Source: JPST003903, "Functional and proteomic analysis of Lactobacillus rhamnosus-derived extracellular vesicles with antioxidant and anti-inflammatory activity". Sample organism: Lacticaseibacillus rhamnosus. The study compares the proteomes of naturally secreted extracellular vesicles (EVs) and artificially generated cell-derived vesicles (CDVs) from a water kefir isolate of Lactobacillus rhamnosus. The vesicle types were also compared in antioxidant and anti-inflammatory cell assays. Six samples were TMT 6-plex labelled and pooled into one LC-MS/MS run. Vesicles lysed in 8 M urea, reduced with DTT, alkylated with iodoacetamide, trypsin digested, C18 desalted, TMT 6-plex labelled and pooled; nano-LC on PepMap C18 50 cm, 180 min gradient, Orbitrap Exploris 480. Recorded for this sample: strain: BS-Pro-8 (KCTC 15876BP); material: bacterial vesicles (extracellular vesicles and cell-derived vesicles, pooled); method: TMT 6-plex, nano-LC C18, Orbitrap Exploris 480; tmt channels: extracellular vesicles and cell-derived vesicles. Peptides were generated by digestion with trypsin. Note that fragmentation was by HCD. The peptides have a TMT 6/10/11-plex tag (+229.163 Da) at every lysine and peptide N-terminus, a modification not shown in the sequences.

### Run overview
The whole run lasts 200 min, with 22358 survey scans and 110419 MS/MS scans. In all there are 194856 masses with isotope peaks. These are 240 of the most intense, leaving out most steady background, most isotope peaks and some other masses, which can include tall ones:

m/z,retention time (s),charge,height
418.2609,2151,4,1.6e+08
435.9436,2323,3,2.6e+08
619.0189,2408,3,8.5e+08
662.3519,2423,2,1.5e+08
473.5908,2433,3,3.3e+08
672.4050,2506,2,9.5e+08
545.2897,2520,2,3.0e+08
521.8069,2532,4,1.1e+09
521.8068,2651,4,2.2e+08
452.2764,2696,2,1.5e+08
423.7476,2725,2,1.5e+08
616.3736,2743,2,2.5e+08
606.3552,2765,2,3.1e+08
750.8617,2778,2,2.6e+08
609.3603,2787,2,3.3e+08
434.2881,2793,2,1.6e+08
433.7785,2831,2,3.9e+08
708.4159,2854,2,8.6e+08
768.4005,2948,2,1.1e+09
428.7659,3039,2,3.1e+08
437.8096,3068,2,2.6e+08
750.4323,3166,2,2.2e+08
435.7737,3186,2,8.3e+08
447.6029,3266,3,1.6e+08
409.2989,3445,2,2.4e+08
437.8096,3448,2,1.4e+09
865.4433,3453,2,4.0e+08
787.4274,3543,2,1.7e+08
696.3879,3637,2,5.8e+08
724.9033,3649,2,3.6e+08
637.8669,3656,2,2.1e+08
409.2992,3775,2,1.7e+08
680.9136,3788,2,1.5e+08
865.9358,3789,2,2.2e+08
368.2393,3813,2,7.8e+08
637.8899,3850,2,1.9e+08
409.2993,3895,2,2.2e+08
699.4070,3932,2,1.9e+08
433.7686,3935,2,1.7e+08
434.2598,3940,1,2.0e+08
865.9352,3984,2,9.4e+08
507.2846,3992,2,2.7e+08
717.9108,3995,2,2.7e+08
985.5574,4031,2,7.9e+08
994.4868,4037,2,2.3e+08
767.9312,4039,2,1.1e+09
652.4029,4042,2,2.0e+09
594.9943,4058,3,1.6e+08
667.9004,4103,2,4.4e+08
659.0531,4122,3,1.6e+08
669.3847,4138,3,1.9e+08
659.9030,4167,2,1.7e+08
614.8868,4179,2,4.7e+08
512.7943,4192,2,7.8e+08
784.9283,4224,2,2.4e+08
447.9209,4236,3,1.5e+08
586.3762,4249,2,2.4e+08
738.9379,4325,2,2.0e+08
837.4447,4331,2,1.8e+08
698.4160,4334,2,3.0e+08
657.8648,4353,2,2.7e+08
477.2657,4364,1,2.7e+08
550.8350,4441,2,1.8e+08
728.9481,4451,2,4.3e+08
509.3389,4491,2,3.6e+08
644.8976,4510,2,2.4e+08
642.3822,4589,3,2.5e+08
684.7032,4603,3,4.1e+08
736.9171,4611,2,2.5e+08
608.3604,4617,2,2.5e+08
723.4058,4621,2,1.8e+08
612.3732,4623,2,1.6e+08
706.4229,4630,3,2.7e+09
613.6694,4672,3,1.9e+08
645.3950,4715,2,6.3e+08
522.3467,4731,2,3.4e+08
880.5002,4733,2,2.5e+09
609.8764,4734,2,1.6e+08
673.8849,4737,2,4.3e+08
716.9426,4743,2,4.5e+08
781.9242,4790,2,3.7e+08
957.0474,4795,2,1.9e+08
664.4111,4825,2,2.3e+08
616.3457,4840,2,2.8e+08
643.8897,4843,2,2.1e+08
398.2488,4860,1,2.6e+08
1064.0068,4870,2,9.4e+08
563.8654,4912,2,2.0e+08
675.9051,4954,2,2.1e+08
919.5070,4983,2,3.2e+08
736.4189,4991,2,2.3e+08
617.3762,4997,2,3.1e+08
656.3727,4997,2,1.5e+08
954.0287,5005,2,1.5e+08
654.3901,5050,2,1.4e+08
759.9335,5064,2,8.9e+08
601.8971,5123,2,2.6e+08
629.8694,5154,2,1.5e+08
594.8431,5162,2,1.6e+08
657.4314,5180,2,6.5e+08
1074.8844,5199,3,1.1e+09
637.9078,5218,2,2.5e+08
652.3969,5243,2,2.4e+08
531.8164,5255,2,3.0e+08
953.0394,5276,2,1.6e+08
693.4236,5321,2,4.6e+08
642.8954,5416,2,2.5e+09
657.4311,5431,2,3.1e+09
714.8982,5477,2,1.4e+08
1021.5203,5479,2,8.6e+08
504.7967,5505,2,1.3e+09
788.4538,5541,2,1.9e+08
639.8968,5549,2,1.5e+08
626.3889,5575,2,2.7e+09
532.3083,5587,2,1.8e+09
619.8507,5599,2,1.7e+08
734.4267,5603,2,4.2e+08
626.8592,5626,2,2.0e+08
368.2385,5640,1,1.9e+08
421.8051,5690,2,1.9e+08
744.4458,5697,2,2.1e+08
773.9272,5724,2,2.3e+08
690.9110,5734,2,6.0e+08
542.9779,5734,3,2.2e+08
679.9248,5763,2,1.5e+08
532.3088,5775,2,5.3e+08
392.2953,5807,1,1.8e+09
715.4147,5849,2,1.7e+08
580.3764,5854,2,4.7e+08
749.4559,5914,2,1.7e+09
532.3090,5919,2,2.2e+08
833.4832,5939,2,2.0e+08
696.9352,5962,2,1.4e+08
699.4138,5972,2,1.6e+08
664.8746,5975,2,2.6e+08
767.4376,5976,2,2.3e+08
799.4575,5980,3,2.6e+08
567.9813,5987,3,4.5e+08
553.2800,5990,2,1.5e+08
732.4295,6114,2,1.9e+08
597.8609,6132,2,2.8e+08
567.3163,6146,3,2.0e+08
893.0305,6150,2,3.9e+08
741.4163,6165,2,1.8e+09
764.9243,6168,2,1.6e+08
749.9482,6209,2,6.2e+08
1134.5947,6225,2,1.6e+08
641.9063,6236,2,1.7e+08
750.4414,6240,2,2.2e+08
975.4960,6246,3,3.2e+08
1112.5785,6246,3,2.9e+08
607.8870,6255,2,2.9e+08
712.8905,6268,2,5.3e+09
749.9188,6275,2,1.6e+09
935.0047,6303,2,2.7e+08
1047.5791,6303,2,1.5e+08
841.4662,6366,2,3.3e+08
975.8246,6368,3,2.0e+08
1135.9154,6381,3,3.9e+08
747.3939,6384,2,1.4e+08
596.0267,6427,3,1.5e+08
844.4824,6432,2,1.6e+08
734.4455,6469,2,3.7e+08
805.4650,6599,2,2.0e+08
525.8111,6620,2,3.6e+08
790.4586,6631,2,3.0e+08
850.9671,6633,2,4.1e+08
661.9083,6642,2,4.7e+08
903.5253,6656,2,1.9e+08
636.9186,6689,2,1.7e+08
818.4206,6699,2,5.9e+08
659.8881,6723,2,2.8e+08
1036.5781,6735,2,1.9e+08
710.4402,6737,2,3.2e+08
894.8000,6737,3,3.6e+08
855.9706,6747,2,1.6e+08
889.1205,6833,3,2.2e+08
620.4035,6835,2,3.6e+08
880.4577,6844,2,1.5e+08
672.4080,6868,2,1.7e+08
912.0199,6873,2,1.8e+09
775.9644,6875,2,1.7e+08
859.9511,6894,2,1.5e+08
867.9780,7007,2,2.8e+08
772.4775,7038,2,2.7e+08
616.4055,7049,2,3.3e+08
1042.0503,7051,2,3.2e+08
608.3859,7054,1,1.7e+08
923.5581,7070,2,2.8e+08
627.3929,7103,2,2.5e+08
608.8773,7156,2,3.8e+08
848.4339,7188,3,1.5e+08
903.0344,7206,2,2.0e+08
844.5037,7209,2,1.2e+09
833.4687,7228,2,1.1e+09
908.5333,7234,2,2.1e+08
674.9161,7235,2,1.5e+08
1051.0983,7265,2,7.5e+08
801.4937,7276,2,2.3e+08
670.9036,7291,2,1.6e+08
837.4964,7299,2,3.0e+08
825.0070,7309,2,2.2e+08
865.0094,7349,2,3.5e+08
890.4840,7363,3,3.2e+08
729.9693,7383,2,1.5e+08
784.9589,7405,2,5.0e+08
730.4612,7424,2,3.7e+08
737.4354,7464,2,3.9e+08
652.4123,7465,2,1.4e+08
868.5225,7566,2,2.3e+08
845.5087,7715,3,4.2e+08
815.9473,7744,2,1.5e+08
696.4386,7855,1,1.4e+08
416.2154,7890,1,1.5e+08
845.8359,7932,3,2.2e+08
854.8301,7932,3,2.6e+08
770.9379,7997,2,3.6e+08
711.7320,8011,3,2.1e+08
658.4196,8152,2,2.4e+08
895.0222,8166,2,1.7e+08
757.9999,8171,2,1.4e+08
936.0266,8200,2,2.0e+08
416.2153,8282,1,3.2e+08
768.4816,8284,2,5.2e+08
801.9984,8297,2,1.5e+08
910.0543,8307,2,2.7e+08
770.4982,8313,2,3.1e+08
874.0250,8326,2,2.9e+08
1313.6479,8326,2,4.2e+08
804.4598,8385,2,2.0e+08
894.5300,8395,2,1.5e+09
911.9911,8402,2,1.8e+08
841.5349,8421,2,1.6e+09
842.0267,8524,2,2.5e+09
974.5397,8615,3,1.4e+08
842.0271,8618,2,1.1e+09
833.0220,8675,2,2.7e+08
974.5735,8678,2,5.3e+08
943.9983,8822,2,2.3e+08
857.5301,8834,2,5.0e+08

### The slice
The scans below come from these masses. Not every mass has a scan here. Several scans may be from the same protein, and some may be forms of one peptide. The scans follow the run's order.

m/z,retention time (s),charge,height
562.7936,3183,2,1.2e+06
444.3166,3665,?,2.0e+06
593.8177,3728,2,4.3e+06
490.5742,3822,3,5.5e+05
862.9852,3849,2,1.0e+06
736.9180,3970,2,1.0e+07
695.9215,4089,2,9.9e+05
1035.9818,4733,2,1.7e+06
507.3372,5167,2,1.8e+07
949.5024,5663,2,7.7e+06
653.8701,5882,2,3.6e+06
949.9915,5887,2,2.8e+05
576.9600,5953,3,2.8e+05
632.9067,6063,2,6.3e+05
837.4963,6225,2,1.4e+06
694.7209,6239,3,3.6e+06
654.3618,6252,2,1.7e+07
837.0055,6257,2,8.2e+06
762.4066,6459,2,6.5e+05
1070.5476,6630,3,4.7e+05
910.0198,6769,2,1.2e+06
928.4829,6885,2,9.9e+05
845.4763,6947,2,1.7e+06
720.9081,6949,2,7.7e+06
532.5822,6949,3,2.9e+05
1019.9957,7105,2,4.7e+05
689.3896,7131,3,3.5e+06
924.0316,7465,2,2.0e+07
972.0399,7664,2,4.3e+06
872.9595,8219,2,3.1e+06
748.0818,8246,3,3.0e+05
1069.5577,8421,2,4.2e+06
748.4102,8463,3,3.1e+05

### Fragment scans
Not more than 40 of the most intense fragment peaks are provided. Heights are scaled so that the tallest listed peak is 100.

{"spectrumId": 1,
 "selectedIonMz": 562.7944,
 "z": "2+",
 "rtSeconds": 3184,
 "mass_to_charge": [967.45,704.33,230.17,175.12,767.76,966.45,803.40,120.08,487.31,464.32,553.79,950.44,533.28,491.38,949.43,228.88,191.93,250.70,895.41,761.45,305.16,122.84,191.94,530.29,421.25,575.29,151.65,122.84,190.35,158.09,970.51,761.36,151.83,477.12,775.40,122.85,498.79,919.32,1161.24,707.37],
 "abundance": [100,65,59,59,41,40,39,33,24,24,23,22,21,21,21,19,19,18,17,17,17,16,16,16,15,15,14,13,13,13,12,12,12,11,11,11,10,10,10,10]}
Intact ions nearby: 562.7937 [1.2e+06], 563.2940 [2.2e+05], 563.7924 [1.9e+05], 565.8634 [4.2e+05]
Suggested sequence: SEEEVFR - weak
Source protein: DNA polymerase III PolC-type (polC, A0AB74IC53), if the peptide is right
Peak labels:
120.08 immonium F
158.09 y1-NH3
175.12 y1
230.17 whole tag
305.16 y2-NH3
421.25 y3
553.79 precursor-H2O++
575.29 b3
704.33 b4
775.40 a5
803.40 b5

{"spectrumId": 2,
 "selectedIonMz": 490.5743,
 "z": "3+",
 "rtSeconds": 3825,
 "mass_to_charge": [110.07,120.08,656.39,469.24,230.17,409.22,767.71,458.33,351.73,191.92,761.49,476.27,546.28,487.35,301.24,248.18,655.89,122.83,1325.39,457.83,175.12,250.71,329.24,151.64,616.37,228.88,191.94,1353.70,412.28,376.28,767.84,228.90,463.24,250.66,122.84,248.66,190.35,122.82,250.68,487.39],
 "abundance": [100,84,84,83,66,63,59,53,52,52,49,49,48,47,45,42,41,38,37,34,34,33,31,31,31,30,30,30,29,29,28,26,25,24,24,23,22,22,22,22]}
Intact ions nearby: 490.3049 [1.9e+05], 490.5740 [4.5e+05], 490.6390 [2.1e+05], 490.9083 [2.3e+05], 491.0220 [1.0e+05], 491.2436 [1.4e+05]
Suggested sequence: VM[Oxidation]FGEDHSFR - very strong
Source protein: DNA polymerase III PolC-type (polC, A0AB74IC53)
Peak labels:
110.07 immonium H
120.08 immonium F
175.12 y1
230.17 whole tag
301.24 a1
329.24 b1
409.22 y3
412.28 b2-CH4SO
469.24 precursor-CH4SO+++
476.27 b2
546.28 y4
616.37 b4-CH4SO

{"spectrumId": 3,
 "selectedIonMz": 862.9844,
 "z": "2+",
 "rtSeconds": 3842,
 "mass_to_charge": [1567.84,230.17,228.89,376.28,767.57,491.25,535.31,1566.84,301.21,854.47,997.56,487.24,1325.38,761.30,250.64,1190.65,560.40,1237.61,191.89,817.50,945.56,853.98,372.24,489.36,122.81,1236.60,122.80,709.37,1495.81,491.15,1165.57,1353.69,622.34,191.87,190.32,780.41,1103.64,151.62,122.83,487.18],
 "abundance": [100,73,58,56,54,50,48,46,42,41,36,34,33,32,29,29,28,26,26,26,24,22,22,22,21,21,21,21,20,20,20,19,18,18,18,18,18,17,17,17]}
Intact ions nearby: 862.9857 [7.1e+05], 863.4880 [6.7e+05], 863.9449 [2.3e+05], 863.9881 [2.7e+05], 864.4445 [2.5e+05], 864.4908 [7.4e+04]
Suggested sequence: AAYSSAQQEALK - very strong
Source protein: Transcriptional regulator (BWR10_09655, A0A171J7H3)
Peak labels:
230.17 whole tag
301.21 b1
372.24 b2
376.28 y1
489.36 y2
535.31 b3
560.40 y3
622.34 b4
709.37 b5
780.41 b6
817.50 y5
853.98 precursor-H2O++
854.47 precursor-NH3++
945.56 y6
1103.64 y8
1165.57 b9
1190.65 y9
1236.60 b10
1237.61 b10 isotope

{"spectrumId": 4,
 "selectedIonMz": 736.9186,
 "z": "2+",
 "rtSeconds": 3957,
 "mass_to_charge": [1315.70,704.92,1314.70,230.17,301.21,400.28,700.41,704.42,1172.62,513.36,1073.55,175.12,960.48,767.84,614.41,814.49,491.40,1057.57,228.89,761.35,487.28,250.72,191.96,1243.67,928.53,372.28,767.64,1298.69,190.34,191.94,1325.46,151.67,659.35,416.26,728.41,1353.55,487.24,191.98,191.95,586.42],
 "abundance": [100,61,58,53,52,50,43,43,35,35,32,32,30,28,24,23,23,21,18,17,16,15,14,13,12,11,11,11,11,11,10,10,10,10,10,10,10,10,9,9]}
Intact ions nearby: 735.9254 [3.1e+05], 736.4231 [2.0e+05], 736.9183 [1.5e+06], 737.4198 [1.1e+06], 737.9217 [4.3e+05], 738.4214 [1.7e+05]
Suggested sequence: AVITAENEQIR - very strong
Source protein: DNA polymerase III PolC-type (polC, A0AB74IC53)
Peak labels:
175.12 y1
230.17 whole tag
301.21 b1
372.28 a2
400.28 b2
416.26 y3
513.36 b3
614.41 b4
659.35 y5
814.49 b6
928.53 b7
960.48 y8
1057.57 b8
1073.55 y9
1172.62 y10

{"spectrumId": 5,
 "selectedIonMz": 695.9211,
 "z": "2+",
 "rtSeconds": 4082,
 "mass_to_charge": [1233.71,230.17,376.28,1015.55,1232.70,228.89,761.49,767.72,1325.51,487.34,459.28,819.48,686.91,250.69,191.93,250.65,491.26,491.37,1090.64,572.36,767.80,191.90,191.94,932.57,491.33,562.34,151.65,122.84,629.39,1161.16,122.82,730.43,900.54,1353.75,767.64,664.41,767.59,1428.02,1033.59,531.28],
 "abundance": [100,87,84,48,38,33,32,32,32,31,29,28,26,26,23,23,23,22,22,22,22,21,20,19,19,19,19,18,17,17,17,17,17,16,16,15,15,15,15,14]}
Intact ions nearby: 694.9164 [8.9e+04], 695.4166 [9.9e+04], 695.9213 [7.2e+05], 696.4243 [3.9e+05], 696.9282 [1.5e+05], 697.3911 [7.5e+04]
Suggested sequence: AGTIGTVADK - very strong
Source protein: DNA polymerase III PolC-type (polC, A0AB74IC53)
Peak labels:
230.17 whole tag
376.28 y1
459.28 b3
562.34 y3
572.36 b4
629.39 b5
686.91 precursor-H2O++
730.43 b6
819.48 y6
900.54 b8
932.57 y7
1015.55 b9
1090.64 y9

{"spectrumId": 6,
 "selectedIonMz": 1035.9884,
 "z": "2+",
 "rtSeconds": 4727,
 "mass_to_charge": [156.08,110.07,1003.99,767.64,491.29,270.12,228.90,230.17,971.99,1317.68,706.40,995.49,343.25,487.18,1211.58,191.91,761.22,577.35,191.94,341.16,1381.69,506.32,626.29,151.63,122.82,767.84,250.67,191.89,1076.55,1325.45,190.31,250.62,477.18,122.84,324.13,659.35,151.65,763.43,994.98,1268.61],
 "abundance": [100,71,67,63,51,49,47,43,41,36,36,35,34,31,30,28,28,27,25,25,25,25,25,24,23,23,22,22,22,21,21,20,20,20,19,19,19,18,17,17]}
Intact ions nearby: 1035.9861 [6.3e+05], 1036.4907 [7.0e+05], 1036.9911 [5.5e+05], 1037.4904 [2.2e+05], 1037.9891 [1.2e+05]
Suggested sequence: LYAEGM[Oxidation]TEAGIM[Oxidation]TTANH - very strong
Source protein: D-alanine--D-alanine ligase (ddl, A0AAC9M080)
Peak labels:
110.07 immonium H
156.08 y1
230.17 whole tag
270.12 y2
324.13 y3-NH3
341.16 y3
343.25 b1
506.32 b2
577.35 b3
626.29 y6-CH4SO
706.40 b4
763.43 b5
1003.99 precursor-CH4SO++
1076.55 b8-CH4SO
1211.58 b9
1268.61 b10
1317.68 b11-CH4SO
1381.69 b11

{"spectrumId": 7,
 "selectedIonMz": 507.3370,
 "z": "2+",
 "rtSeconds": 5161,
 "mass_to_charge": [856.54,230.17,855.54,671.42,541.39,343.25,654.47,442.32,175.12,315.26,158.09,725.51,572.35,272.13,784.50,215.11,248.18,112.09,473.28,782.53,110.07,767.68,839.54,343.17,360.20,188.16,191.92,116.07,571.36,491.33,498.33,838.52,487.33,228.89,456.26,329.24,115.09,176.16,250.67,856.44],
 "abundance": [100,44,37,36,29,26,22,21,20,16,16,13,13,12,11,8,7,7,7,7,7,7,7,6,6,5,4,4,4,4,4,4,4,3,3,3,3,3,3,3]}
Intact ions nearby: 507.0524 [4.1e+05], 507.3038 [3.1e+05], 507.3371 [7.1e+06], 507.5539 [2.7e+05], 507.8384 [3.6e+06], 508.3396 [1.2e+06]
Suggested sequence: IVVLAGGR - very strong
Source protein: D-alanine--D-alanine ligase (ddl, A0AAC9M080)
Peak labels:
112.09 immonium R-NH3
158.09 y1-NH3
175.12 y1
215.11 y2-NH3
230.17 whole tag
272.13 y3-NH3
315.26 a1
343.17 y4-NH3
343.25 b1
360.20 y4
442.32 b2
456.26 y5-NH3
473.28 y5
498.33 precursor-H2O++
541.39 b3
572.35 y6
654.47 b4
671.42 y7
725.51 b5
782.53 b6

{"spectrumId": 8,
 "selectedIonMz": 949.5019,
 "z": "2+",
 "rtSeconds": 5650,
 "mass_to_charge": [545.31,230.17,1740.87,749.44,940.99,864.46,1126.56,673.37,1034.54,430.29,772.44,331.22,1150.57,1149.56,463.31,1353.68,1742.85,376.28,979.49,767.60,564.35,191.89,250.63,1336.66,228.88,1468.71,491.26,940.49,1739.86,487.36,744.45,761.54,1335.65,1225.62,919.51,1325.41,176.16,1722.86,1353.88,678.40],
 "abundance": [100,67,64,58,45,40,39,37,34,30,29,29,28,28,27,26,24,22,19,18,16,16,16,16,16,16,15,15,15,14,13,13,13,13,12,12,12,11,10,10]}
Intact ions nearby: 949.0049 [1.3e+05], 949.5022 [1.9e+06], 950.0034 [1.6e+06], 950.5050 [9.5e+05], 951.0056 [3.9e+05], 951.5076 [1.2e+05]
Suggested sequence: TVDQVFDDANTSK - very strong
Source protein: D-alanine--D-alanine ligase (ddl, A0AAC9M080)
Peak labels:
230.17 whole tag
331.22 b1
376.28 y1
430.29 b2
463.31 y2
545.31 b3
564.35 y3
673.37 b4
678.40 y4
744.45 a5
749.44 y5
772.44 b5
864.46 y6
919.51 b6
940.49 precursor-H2O++
940.99 precursor-NH3++
979.49 y7
1034.54 b7
1126.56 y8
1149.56 b8
1150.57 b8 isotope
1225.62 y9
1336.66 y10-NH3
1353.68 y10
1468.71 y11

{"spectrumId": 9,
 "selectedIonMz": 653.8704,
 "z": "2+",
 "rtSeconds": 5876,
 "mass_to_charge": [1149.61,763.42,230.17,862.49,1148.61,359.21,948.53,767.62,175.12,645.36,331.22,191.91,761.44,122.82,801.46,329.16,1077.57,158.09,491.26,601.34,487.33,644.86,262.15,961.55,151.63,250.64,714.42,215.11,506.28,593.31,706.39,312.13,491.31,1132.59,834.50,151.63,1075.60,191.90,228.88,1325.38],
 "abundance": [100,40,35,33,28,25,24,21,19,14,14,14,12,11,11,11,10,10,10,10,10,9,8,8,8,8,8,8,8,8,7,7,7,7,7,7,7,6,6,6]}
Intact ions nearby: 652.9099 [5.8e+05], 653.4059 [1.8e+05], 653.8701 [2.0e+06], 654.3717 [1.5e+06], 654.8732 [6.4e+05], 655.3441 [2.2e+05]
Suggested sequence: EFSLGVVNGR - very strong
Source protein: D-alanine--D-alanine ligase (ddl, A0AAC9M080)
Peak labels:
158.09 y1-NH3
175.12 y1
215.11 y2-NH3
230.17 whole tag
329.16 y3-NH3
331.22 a1
359.21 b1
506.28 b2
593.31 b3
601.34 y6
644.86 precursor-H2O++
645.36 precursor-NH3++
706.39 b4
714.42 y7
763.42 b5
801.46 y8
834.50 a6
862.49 b6
948.53 y9
961.55 b7
1075.60 b8

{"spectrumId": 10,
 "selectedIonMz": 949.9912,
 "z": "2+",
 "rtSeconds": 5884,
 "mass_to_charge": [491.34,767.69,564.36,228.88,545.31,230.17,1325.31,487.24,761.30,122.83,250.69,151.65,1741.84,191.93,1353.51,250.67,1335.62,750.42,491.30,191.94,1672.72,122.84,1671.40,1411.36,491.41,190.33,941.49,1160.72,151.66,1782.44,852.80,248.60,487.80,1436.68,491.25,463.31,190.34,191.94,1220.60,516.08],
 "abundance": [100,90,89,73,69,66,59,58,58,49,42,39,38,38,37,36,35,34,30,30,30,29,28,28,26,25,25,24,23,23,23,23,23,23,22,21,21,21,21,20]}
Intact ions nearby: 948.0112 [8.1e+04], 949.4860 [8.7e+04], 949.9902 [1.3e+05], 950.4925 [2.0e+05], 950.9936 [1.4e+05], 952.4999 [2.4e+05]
Relative to scan 8, the neutral mass is about 0.98 Da heavier. Shared peaks include that scan's b3, y2 and y3. Moved by the same mass: scan 8's y5 to 750.42.
Suggested sequence: TVDQVFDDAN[Deamidated]TSK - weak
Source protein: D-alanine--D-alanine ligase (ddl, A0AAC9M080), if the peptide is right
Peak labels:
230.17 whole tag
463.31 y2
545.31 b3
564.36 y3
750.42 y5
1220.60 b9
1335.62 b10
1436.68 b11

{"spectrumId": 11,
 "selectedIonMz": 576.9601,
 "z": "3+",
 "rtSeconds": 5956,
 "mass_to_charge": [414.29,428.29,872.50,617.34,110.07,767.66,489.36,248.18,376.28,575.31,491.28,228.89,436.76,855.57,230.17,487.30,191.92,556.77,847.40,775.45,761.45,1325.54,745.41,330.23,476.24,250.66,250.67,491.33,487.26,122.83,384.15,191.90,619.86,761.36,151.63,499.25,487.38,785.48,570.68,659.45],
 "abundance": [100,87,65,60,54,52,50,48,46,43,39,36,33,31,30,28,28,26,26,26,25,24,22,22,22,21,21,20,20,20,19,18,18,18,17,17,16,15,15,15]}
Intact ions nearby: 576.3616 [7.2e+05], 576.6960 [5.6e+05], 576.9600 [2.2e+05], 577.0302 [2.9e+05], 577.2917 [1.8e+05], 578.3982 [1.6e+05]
Suggested sequence: MDVLGHDDPTMIR - very strong
Source protein: DNA polymerase III PolC-type (polC, A0AB74IC53)
Peak labels:
110.07 immonium H
230.17 whole tag
476.24 b2
499.25 b7++
556.77 b8++
575.31 b3
617.34 y5
745.41 b5
847.40 y7

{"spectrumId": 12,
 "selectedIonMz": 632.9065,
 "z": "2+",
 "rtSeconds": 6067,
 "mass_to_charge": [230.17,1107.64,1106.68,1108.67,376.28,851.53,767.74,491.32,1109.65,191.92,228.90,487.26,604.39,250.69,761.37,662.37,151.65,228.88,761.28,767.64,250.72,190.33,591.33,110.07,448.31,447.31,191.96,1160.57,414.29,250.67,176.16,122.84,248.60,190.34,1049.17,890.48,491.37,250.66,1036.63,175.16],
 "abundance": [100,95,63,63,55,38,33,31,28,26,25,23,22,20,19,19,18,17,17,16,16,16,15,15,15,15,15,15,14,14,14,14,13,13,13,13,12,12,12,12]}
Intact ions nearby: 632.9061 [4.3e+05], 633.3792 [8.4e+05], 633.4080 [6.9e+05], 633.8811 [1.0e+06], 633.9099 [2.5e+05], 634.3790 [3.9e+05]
Suggested sequence: IAGVFTAK - strong
Source protein: Uncharacterized protein (CYJ91_05750, A0AAP8LW33)
Peak labels:
230.17 whole tag
376.28 y1
414.29 b2
447.31 y2
851.53 y6

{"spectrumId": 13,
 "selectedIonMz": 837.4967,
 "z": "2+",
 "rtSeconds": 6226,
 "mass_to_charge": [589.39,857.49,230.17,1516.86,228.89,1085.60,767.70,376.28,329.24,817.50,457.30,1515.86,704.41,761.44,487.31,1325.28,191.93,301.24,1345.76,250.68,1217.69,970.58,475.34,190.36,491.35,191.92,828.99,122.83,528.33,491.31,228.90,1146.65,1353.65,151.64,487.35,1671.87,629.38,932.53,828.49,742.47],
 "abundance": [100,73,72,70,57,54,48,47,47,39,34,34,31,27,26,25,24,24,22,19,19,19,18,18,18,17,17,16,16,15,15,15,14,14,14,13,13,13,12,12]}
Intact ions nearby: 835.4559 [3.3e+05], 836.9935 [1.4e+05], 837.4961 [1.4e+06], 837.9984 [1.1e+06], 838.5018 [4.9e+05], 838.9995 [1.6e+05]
Suggested sequence: VQATLDLN[Deamidated]NVK - very strong
Source protein: D-alanine--D-alanine ligase (ddl, A0AAC9M080)
Peak labels:
230.17 whole tag
301.24 a1
329.24 b1
376.28 y1
457.30 b2
475.34 y2
528.33 b3
589.39 y3
629.38 b4
704.41 y4
742.47 b5
817.50 y5
828.49 precursor-H2O++
828.99 precursor-NH3++
857.49 b6
932.53 y6
970.58 b7
1085.60 b8
1146.65 y8
1217.69 y9
1345.76 y10

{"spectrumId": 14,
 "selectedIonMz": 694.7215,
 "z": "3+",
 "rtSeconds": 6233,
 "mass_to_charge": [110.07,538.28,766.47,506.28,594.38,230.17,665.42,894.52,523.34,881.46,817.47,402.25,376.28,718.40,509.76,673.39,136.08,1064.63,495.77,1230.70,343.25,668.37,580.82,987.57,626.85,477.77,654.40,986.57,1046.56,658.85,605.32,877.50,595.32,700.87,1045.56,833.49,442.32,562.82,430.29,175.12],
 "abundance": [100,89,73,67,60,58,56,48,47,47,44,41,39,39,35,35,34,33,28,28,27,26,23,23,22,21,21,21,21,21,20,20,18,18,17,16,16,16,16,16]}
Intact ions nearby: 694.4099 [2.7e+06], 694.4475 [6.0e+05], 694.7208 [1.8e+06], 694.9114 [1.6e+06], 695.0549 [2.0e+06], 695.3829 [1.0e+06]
Suggested sequence: EVM[Oxidation]LYHGIQTAAFK - very strong
Source protein: D-alanine--D-alanine ligase (ddl, A0AAC9M080)
Peak labels:
110.07 immonium H
136.08 immonium Y
230.17 whole tag
376.28 y1
430.29 a2
509.76 b6++
523.34 y2
538.28 b7++
594.38 y3
605.32 b3
654.40 b4-CH4SO
658.85 b9++
665.42 y4
673.39 precursor-CH4SO+++
718.40 b4
766.47 y5
817.47 b5-CH4SO
877.50 y6-NH3
881.46 b5
894.52 y6
1064.63 y8

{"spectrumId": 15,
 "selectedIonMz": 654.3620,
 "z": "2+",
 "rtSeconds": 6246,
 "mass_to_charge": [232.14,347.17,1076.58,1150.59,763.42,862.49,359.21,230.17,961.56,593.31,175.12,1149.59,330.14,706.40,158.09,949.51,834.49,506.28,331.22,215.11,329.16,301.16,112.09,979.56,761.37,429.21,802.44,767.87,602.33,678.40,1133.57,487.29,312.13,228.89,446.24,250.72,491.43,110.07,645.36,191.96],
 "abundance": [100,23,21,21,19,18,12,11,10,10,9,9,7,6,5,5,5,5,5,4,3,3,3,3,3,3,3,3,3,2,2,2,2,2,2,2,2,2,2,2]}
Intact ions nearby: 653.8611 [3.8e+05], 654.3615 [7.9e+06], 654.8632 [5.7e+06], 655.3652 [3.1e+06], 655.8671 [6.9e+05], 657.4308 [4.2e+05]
Against scan 9, the neutral mass is about 0.98 Da heavier. Shared peaks include that scan's b1, b2, b3, b4, b5, b6, b7 and y1. Shifted by that mass: scan 9's b8 to 1076.58, y6 to 602.33, y8 to 802.44, y9 to 949.51.
Suggested sequence: EFSLGVVN[Deamidated]GR - very strong
Source protein: D-alanine--D-alanine ligase (ddl, A0AAC9M080)
Peak labels:
112.09 immonium R-NH3
158.09 y1-NH3
175.12 y1
215.11 y2-NH3
230.17 whole tag
232.14 y2
329.16 y3-H2O
330.14 y3-NH3
331.22 a1
347.17 y3
359.21 b1
429.21 y4-NH3
446.24 y4
506.28 b2
593.31 b3
602.33 y6
645.36 precursor-H2O++
678.40 a4
706.40 b4
763.42 b5
802.44 y8
834.49 a6
862.49 b6
949.51 y9
961.56 b7
1076.58 b8

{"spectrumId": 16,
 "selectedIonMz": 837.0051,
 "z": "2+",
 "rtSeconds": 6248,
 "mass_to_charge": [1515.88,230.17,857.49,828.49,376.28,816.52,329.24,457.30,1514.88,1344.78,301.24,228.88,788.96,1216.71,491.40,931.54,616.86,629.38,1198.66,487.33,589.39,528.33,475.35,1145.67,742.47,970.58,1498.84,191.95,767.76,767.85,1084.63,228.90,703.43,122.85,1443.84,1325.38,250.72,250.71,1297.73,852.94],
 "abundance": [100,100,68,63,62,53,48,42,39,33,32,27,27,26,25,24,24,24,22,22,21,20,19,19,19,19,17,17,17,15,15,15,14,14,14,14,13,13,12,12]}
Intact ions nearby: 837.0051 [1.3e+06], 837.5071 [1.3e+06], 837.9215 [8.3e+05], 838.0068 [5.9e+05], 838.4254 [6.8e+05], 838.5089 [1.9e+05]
Against scan 13, this peptide measures about 0.98 Da lighter. Shared peaks include that scan's b3, b4, b5, b6, b7, y1, y2 and y3. Shifted by that mass: scan 13's b8 to 1084.63, y4 to 703.43, y5 to 816.52, y6 to 931.54, y8 to 1145.67.
Suggested sequence: VQATLDLNNVK - very strong
Source protein: D-alanine--D-alanine ligase (ddl, A0AAC9M080)
Peak labels:
230.17 whole tag
301.24 a1
329.24 b1
376.28 y1
457.30 b2
475.35 y2
528.33 b3
589.39 y3
629.38 b4
703.43 y4
742.47 b5
816.52 y5
828.49 precursor-NH3++
857.49 b6
931.54 y6
970.58 b7
1084.63 b8
1145.67 y8
1198.66 b9
1216.71 y9
1297.73 b10
1344.78 y10

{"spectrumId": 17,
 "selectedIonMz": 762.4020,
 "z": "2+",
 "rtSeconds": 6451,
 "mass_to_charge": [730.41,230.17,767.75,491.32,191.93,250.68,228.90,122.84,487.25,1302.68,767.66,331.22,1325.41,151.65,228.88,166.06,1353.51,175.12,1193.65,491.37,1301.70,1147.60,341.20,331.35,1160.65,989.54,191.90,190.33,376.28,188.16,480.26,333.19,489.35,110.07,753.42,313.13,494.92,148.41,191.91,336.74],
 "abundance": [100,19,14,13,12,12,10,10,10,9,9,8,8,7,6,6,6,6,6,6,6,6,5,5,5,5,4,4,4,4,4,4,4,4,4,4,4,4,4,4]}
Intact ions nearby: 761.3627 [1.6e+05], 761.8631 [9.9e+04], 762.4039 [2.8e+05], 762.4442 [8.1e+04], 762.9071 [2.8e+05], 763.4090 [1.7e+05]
Suggested sequence: M[Oxidation]GTLGIPEFGTR - strong
Source protein: DNA polymerase III PolC-type (polC, A0AB74IC53)
Peak labels:
175.12 y1
230.17 whole tag
333.19 y3
480.26 y4
730.41 precursor-CH4SO++
989.54 y9
1147.60 y11

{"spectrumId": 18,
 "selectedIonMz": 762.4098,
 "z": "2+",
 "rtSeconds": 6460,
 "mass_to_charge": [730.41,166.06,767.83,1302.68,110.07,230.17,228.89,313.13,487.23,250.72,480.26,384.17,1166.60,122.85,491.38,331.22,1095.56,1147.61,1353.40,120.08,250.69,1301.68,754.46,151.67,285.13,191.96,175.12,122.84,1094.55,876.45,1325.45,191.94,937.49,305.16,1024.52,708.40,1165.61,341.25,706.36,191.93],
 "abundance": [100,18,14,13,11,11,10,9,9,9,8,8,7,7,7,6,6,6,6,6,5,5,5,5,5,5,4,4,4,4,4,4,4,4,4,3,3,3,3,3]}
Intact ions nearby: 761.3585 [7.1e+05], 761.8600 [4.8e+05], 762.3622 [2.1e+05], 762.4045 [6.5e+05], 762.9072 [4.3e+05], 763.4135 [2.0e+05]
Same precursor as scan 17 and at about the same time. Recurring here: that scan's y1, y4 and y11.
Suggested sequence: M[Oxidation]GTLGIPEFGTR - strong
Source protein: DNA polymerase III PolC-type (polC, A0AB74IC53)
Peak labels:
120.08 immonium F
175.12 y1
230.17 whole tag
480.26 y4
706.36 y6
730.41 precursor-CH4SO++
754.46 b6-CH4SO
876.45 y8
1147.61 y11

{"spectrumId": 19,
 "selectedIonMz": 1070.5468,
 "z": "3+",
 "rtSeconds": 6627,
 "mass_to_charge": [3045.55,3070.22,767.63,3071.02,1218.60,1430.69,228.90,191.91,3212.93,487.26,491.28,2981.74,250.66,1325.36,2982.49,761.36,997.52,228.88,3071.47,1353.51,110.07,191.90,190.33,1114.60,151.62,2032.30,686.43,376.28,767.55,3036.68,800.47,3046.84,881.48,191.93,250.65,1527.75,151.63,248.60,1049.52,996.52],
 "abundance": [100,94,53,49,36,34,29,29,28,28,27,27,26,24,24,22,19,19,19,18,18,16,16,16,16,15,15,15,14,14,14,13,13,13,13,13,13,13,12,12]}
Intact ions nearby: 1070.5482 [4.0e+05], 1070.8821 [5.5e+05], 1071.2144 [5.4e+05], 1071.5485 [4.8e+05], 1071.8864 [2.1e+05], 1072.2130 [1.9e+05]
Suggested sequence: ELTINAQDIQTVSHPDPTDDVEGEK - strong
Source protein: DNA polymerase III PolC-type (polC, A0AB74IC53)
Peak labels:
110.07 immonium H
376.28 y1
686.43 b4
800.47 b5
881.48 b14-H2O++
996.52 b16++
1114.60 b8
1218.60 y9
1430.69 y11

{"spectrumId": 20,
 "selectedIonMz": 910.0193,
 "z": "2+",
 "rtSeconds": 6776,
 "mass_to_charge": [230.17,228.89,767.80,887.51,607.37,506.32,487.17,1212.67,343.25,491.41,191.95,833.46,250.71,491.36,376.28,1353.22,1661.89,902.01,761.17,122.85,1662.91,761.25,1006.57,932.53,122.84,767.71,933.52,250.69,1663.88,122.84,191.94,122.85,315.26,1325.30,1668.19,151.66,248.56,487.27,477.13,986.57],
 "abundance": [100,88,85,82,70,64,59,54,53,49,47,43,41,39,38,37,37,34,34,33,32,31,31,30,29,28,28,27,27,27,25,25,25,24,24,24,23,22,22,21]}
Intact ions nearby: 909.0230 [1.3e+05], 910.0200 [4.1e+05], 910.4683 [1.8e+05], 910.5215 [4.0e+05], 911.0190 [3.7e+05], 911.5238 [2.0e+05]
Suggested sequence: LYTPEVPGVEEK - very strong
Source protein: DNA polymerase III PolC-type (polC, A0AB74IC53)
Peak labels:
230.17 whole tag
315.26 a1
343.25 b1
376.28 y1
506.32 b2
607.37 b3
833.46 b5
887.51 y6
932.53 b6
986.57 y7
1212.67 y9

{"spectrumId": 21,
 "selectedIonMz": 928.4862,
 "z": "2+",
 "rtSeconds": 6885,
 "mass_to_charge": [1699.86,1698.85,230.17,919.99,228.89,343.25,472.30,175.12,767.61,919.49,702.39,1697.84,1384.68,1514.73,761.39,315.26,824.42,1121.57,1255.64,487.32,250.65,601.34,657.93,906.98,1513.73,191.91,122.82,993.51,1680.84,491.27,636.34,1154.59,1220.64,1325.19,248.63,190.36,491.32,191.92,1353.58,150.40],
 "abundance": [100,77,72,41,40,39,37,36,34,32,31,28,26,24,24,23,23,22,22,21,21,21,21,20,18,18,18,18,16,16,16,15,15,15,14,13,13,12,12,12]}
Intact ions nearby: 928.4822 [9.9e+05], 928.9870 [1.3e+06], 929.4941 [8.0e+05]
Suggested sequence: LEETYQQVGFSGLR - strong
Source protein: DNA polymerase III PolC-type (polC, A0AB74IC53)
Peak labels:
175.12 y1
230.17 whole tag
315.26 a1
343.25 b1
472.30 b2
601.34 b3
636.34 y6
702.39 b4
919.49 precursor-H2O++
919.99 precursor-H2O++ isotope
993.51 b6
1121.57 b7
1154.59 y10
1220.64 b8
1255.64 y11
1384.68 y12
1513.73 y13
1514.73 y13 isotope

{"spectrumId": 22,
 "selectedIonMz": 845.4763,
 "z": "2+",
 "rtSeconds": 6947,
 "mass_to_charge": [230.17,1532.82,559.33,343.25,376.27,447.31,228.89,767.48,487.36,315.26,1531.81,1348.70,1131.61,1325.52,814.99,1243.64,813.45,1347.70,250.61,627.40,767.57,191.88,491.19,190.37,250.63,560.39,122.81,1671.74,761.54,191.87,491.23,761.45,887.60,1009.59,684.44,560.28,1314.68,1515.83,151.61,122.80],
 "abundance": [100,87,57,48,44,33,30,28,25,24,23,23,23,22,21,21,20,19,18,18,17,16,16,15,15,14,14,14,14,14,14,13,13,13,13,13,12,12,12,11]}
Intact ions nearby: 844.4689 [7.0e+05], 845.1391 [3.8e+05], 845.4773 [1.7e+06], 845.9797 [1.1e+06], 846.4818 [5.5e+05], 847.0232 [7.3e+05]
Suggested sequence: ITDYSSSFIAK - very strong
Source protein: DNA polymerase III PolC-type (polC, A0AB74IC53)
Peak labels:
230.17 whole tag
315.26 a1
343.25 b1
376.27 y1
447.31 y2
559.33 b3
560.39 y3
1131.61 y8
1243.64 b9
1314.68 b10
1347.70 y10
1348.70 y10 isotope

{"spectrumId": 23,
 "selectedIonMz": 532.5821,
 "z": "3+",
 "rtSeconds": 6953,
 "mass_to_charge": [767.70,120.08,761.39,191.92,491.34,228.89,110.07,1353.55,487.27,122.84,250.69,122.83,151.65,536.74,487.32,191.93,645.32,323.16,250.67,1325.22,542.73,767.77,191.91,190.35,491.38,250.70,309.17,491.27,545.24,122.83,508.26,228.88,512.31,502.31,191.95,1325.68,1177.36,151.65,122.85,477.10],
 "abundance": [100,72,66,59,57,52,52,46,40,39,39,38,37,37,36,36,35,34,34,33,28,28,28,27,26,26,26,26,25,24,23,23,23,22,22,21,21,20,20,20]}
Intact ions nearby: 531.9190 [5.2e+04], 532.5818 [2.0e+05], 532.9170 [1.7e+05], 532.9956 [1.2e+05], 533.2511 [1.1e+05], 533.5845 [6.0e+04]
Suggested sequence: not identified

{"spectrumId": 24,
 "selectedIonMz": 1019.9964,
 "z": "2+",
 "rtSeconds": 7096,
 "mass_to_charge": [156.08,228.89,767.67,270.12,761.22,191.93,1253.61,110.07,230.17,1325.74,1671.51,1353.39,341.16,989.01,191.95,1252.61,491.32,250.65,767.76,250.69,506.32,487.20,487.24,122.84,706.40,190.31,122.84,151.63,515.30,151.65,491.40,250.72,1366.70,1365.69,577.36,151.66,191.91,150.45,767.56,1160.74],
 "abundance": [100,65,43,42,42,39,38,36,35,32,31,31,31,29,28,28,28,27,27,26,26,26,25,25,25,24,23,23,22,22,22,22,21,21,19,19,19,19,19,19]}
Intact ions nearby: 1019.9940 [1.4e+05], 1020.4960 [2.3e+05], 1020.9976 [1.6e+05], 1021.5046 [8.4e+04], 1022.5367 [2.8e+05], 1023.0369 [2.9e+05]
Against scan 6, this peptide measures about 31.98 Da lighter. Shared peaks include that scan's b2, b3, b4, y1, y2 and y3.
Suggested sequence: LYAEGMTEAGIMTTANH - very strong
Source protein: D-alanine--D-alanine ligase (ddl, A0AAC9M080)
Peak labels:
110.07 immonium H
156.08 y1
230.17 whole tag
270.12 y2
341.16 y3
506.32 b2
577.36 b3
706.40 b4
1252.61 b10
1253.61 b10 isotope
1365.69 b11
1366.70 b11 isotope

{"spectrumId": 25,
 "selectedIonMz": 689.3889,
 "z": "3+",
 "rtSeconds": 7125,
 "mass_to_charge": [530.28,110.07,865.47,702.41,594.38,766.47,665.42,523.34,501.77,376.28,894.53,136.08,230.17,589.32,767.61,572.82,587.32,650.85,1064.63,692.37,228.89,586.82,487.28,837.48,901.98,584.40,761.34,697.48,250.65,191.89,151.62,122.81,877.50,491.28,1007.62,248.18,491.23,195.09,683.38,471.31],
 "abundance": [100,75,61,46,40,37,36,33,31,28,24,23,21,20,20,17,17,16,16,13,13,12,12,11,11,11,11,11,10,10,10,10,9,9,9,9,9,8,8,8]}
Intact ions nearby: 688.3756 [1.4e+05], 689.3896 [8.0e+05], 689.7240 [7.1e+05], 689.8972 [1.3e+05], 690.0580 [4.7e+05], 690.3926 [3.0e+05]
Against scan 14, this peptide measures about 16.00 Da lighter. The peaks in common include scan 14's y1, y2, y3, y4, y5, y6 and y8. Shifted by that mass, divided by the ion's charge: scan 14's b3 to 589.32, b4 to 702.41, b5 to 865.47, b6++ to 501.77, b7++ to 530.28.
Suggested sequence: EVMLYHGIQTAAFK - very strong
Source protein: D-alanine--D-alanine ligase (ddl, A0AAC9M080)
Peak labels:
110.07 immonium H
136.08 immonium Y
195.09 HG internal
230.17 whole tag
376.28 y1
501.77 b6++
523.34 y2
530.28 b7++
586.82 b8++
587.32 b8++ isotope
589.32 b3
594.38 y3
650.85 b9++
665.42 y4
683.38 precursor-H2O+++
692.37 b10-H2O++
702.41 b4
766.47 y5
837.48 a5
865.47 b5
877.50 y6-NH3
894.53 y6
1007.62 y7
1064.63 y8

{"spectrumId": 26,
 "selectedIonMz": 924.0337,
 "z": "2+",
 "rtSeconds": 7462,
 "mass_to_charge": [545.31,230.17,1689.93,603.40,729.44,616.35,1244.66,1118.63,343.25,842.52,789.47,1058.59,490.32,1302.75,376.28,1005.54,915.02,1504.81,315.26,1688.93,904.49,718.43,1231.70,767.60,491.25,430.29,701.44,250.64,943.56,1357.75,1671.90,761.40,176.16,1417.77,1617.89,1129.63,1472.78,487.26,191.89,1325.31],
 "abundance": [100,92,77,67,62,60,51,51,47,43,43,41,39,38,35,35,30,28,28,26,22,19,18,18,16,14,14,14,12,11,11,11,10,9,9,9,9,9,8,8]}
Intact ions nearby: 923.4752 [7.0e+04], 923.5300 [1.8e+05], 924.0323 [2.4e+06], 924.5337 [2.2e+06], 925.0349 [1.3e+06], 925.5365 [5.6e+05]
Suggested sequence: ISDAILTDADINK - very strong
Source protein: D-alanine--D-alanine ligase (ddl, A0AAC9M080)
Peak labels:
230.17 whole tag
315.26 a1
343.25 b1
376.28 y1
430.29 b2
490.32 y2
545.31 b3
603.40 y3
616.35 b4
701.44 a5
718.43 y4
729.44 b5
789.47 y5
842.52 b6
904.49 y6
915.02 precursor-H2O++
943.56 b7
1005.54 y7
1058.59 b8
1118.63 y8
1129.63 b9
1231.70 y9
1244.66 b10
1302.75 y10
1357.75 b11
1417.77 y11
1504.81 y12

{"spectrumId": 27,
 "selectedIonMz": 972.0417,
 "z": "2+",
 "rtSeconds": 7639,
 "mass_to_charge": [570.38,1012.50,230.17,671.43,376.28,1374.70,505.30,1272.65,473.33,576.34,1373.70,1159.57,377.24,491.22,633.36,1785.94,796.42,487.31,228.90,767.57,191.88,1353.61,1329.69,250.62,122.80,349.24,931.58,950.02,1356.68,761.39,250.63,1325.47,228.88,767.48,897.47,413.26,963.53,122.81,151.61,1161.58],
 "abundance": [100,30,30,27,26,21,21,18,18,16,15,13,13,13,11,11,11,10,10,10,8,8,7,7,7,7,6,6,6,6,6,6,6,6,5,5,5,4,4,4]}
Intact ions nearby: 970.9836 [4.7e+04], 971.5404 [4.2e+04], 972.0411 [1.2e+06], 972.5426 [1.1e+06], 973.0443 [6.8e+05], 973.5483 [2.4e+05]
Suggested sequence: FQAGYTDFITPPK - very strong
Source protein: D-alanine--D-alanine ligase (ddl, A0AAC9M080)
Peak labels:
230.17 whole tag
349.24 a1
376.28 y1
377.24 b1
473.33 y2
505.30 b2
570.38 y3
576.34 b3
633.36 b4
671.43 y4
796.42 b5
897.47 b6
931.58 y6
963.53 precursor-NH3++
1012.50 b7
1159.57 b8
1272.65 b9
1356.68 b10-NH3
1373.70 b10
1374.70 b10 isotope

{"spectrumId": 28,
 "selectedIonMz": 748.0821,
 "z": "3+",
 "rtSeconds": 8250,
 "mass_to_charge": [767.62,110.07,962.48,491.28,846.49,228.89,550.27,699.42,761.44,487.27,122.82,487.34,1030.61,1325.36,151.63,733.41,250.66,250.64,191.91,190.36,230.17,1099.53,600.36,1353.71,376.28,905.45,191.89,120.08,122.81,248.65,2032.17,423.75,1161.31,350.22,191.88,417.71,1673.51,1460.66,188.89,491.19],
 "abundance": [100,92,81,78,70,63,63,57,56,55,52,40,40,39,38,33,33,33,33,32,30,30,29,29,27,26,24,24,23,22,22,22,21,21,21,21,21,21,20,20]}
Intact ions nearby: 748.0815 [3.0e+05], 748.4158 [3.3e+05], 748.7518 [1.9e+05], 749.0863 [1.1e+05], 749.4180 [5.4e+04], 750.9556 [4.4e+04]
Suggested sequence: AADIVFLALHGGDGENGK - very strong
Source protein: D-alanine--D-alanine ligase (ddl, A0AAC9M080)
Peak labels:
110.07 immonium H
120.08 immonium F
230.17 whole tag
376.28 y1
487.27 b3
550.27 y9++
600.36 b4
699.42 b5
733.41 y5
846.49 b6
905.45 y7
962.48 y8
1030.61 b8
1099.53 y9

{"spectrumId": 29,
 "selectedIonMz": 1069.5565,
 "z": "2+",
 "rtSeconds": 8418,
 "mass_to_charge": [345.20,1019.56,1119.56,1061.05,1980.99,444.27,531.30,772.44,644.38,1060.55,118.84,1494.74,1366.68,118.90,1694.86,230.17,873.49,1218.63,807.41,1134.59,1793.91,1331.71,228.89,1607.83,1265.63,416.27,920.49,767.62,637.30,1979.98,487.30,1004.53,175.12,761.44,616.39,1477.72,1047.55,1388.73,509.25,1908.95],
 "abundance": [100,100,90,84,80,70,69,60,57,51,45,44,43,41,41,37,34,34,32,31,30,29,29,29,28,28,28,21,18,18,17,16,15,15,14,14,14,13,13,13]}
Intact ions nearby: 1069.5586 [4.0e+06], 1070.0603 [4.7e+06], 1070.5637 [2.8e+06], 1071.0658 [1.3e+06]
Suggested sequence: DVSLQTMDVLGLQNYGR - very strong
Source protein: D-alanine--D-alanine ligase (ddl, A0AAC9M080)
Peak labels:
175.12 y1
230.17 whole tag
345.20 b1
416.27 a2
444.27 b2
509.25 y4
531.30 b3
616.39 a4
637.30 y5
644.38 b4
772.44 b5
807.41 y7
873.49 b6
920.49 y8
1004.53 b7
1019.56 y9
1060.55 precursor-H2O++
1061.05 precursor-NH3++
1119.56 b8
1134.59 y10
1218.63 b9
1265.63 y11
1331.71 b10
1366.68 y12
1388.73 b11
1477.72 y13-NH3
1494.74 y13
1607.83 y14
1694.86 y15
1793.91 y16

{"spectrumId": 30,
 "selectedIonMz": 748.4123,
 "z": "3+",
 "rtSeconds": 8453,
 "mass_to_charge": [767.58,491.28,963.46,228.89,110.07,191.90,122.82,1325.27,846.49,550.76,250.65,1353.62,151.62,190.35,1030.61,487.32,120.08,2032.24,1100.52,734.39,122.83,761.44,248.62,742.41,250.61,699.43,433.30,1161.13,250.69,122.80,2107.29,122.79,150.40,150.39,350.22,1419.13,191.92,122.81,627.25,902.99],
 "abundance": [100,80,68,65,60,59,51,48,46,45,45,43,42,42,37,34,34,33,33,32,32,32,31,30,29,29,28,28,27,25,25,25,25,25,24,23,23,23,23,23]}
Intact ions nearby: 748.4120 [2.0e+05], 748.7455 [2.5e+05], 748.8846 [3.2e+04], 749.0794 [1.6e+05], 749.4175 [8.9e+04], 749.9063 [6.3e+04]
Compared with scan 28, this peptide measures about 0.99 Da heavier. The peaks in common include scan 28's b5, b6 and b8. Shifted by that mass, divided by the ion's charge: that scan's y5 to 734.39, y8 to 963.46, y9 to 1100.52, y9++ to 550.76.
Suggested sequence: AADIVFLALHGGDGEN[Deamidated]GK - moderate
Source protein: D-alanine--D-alanine ligase (ddl, A0AAC9M080), if the peptide is right
Peak labels:
110.07 immonium H
120.08 immonium F
433.30 y2
550.76 y9++
699.43 b5
734.39 y5
742.41 precursor-H2O+++
846.49 b6
963.46 y8
1030.61 b8
1100.52 y9

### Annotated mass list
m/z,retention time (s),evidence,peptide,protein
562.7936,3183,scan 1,SEEEVFR (only a guess),"polC, if the peptide is right"
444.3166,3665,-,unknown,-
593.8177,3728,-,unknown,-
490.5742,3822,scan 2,VM[Oxidation]FGEDHSFR,polC
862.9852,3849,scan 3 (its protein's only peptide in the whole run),AAYSSAQQEALK,Transcriptional regulator (A0A171J7H3) (rests on one peptide)
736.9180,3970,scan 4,AVITAENEQIR,polC
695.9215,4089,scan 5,AGTIGTVADK,polC
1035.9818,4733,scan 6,LYAEGM[Oxidation]TEAGIM[Oxidation]TTANH,ddl
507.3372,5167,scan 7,IVVLAGGR,ddl
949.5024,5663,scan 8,TVDQVFDDANTSK,ddl
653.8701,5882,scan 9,EFSLGVVNGR,ddl
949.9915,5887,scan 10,TVDQVFDDAN[Deamidated]TSK (uncertain),"ddl, if the peptide is right"
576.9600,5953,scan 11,MDVLGHDDPTMIR,polC
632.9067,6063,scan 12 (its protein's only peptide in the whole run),IAGVFTAK,Uncharacterized protein (A0AAP8LW33) (rests on one peptide)
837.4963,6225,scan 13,VQATLDLN[Deamidated]NVK,ddl
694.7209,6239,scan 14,EVM[Oxidation]LYHGIQTAAFK,ddl
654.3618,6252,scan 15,EFSLGVVN[Deamidated]GR,ddl
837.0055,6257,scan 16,VQATLDLNNVK,ddl
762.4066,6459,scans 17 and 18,M[Oxidation]GTLGIPEFGTR,polC
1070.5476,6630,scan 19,ELTINAQDIQTVSHPDPTDDVEGEK,polC
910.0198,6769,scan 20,LYTPEVPGVEEK,polC
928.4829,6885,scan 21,LEETYQQVGFSGLR,polC
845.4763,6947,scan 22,ITDYSSSFIAK,polC
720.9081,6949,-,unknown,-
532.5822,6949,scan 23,unknown,-
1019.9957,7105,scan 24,LYAEGMTEAGIMTTANH,ddl
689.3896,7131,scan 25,EVMLYHGIQTAAFK,ddl
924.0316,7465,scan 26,ISDAILTDADINK,ddl
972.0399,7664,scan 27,FQAGYTDFITPPK,ddl
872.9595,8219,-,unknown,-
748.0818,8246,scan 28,AADIVFLALHGGDGENGK,ddl
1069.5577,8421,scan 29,DVSLQTMDVLGLQNYGR,ddl
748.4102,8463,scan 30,AADIVFLALHGGDGEN[Deamidated]GK (uncertain),"ddl, if the peptide is right"

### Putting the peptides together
- Scans 2, 4, 5, 11, 17, 18, 19, 20, 21 and 22: 9 peptides of DNA polymerase III PolC-type (polC, A0AB74IC53). These scans cover residues 127-137, 148-161, 263-273, 308-332, 815-826, 986-1005, 1091-1103 and 1144-1155 of its 1444 residues. Scan 1 may belong here too.
- Scans 6, 7, 8, 9, 13, 14, 15, 16, 24, 25, 26, 27, 28 and 29: 10 peptides of D-alanine--D-alanine ligase (ddl, A0AAC9M080). These scans cover residues 3-10, 50-62, 66-78, 98-126, 146-159, 223-232, 252-264, 276-292 and 344-360 of its 360 residues. Scans 10 and 30 may belong here too.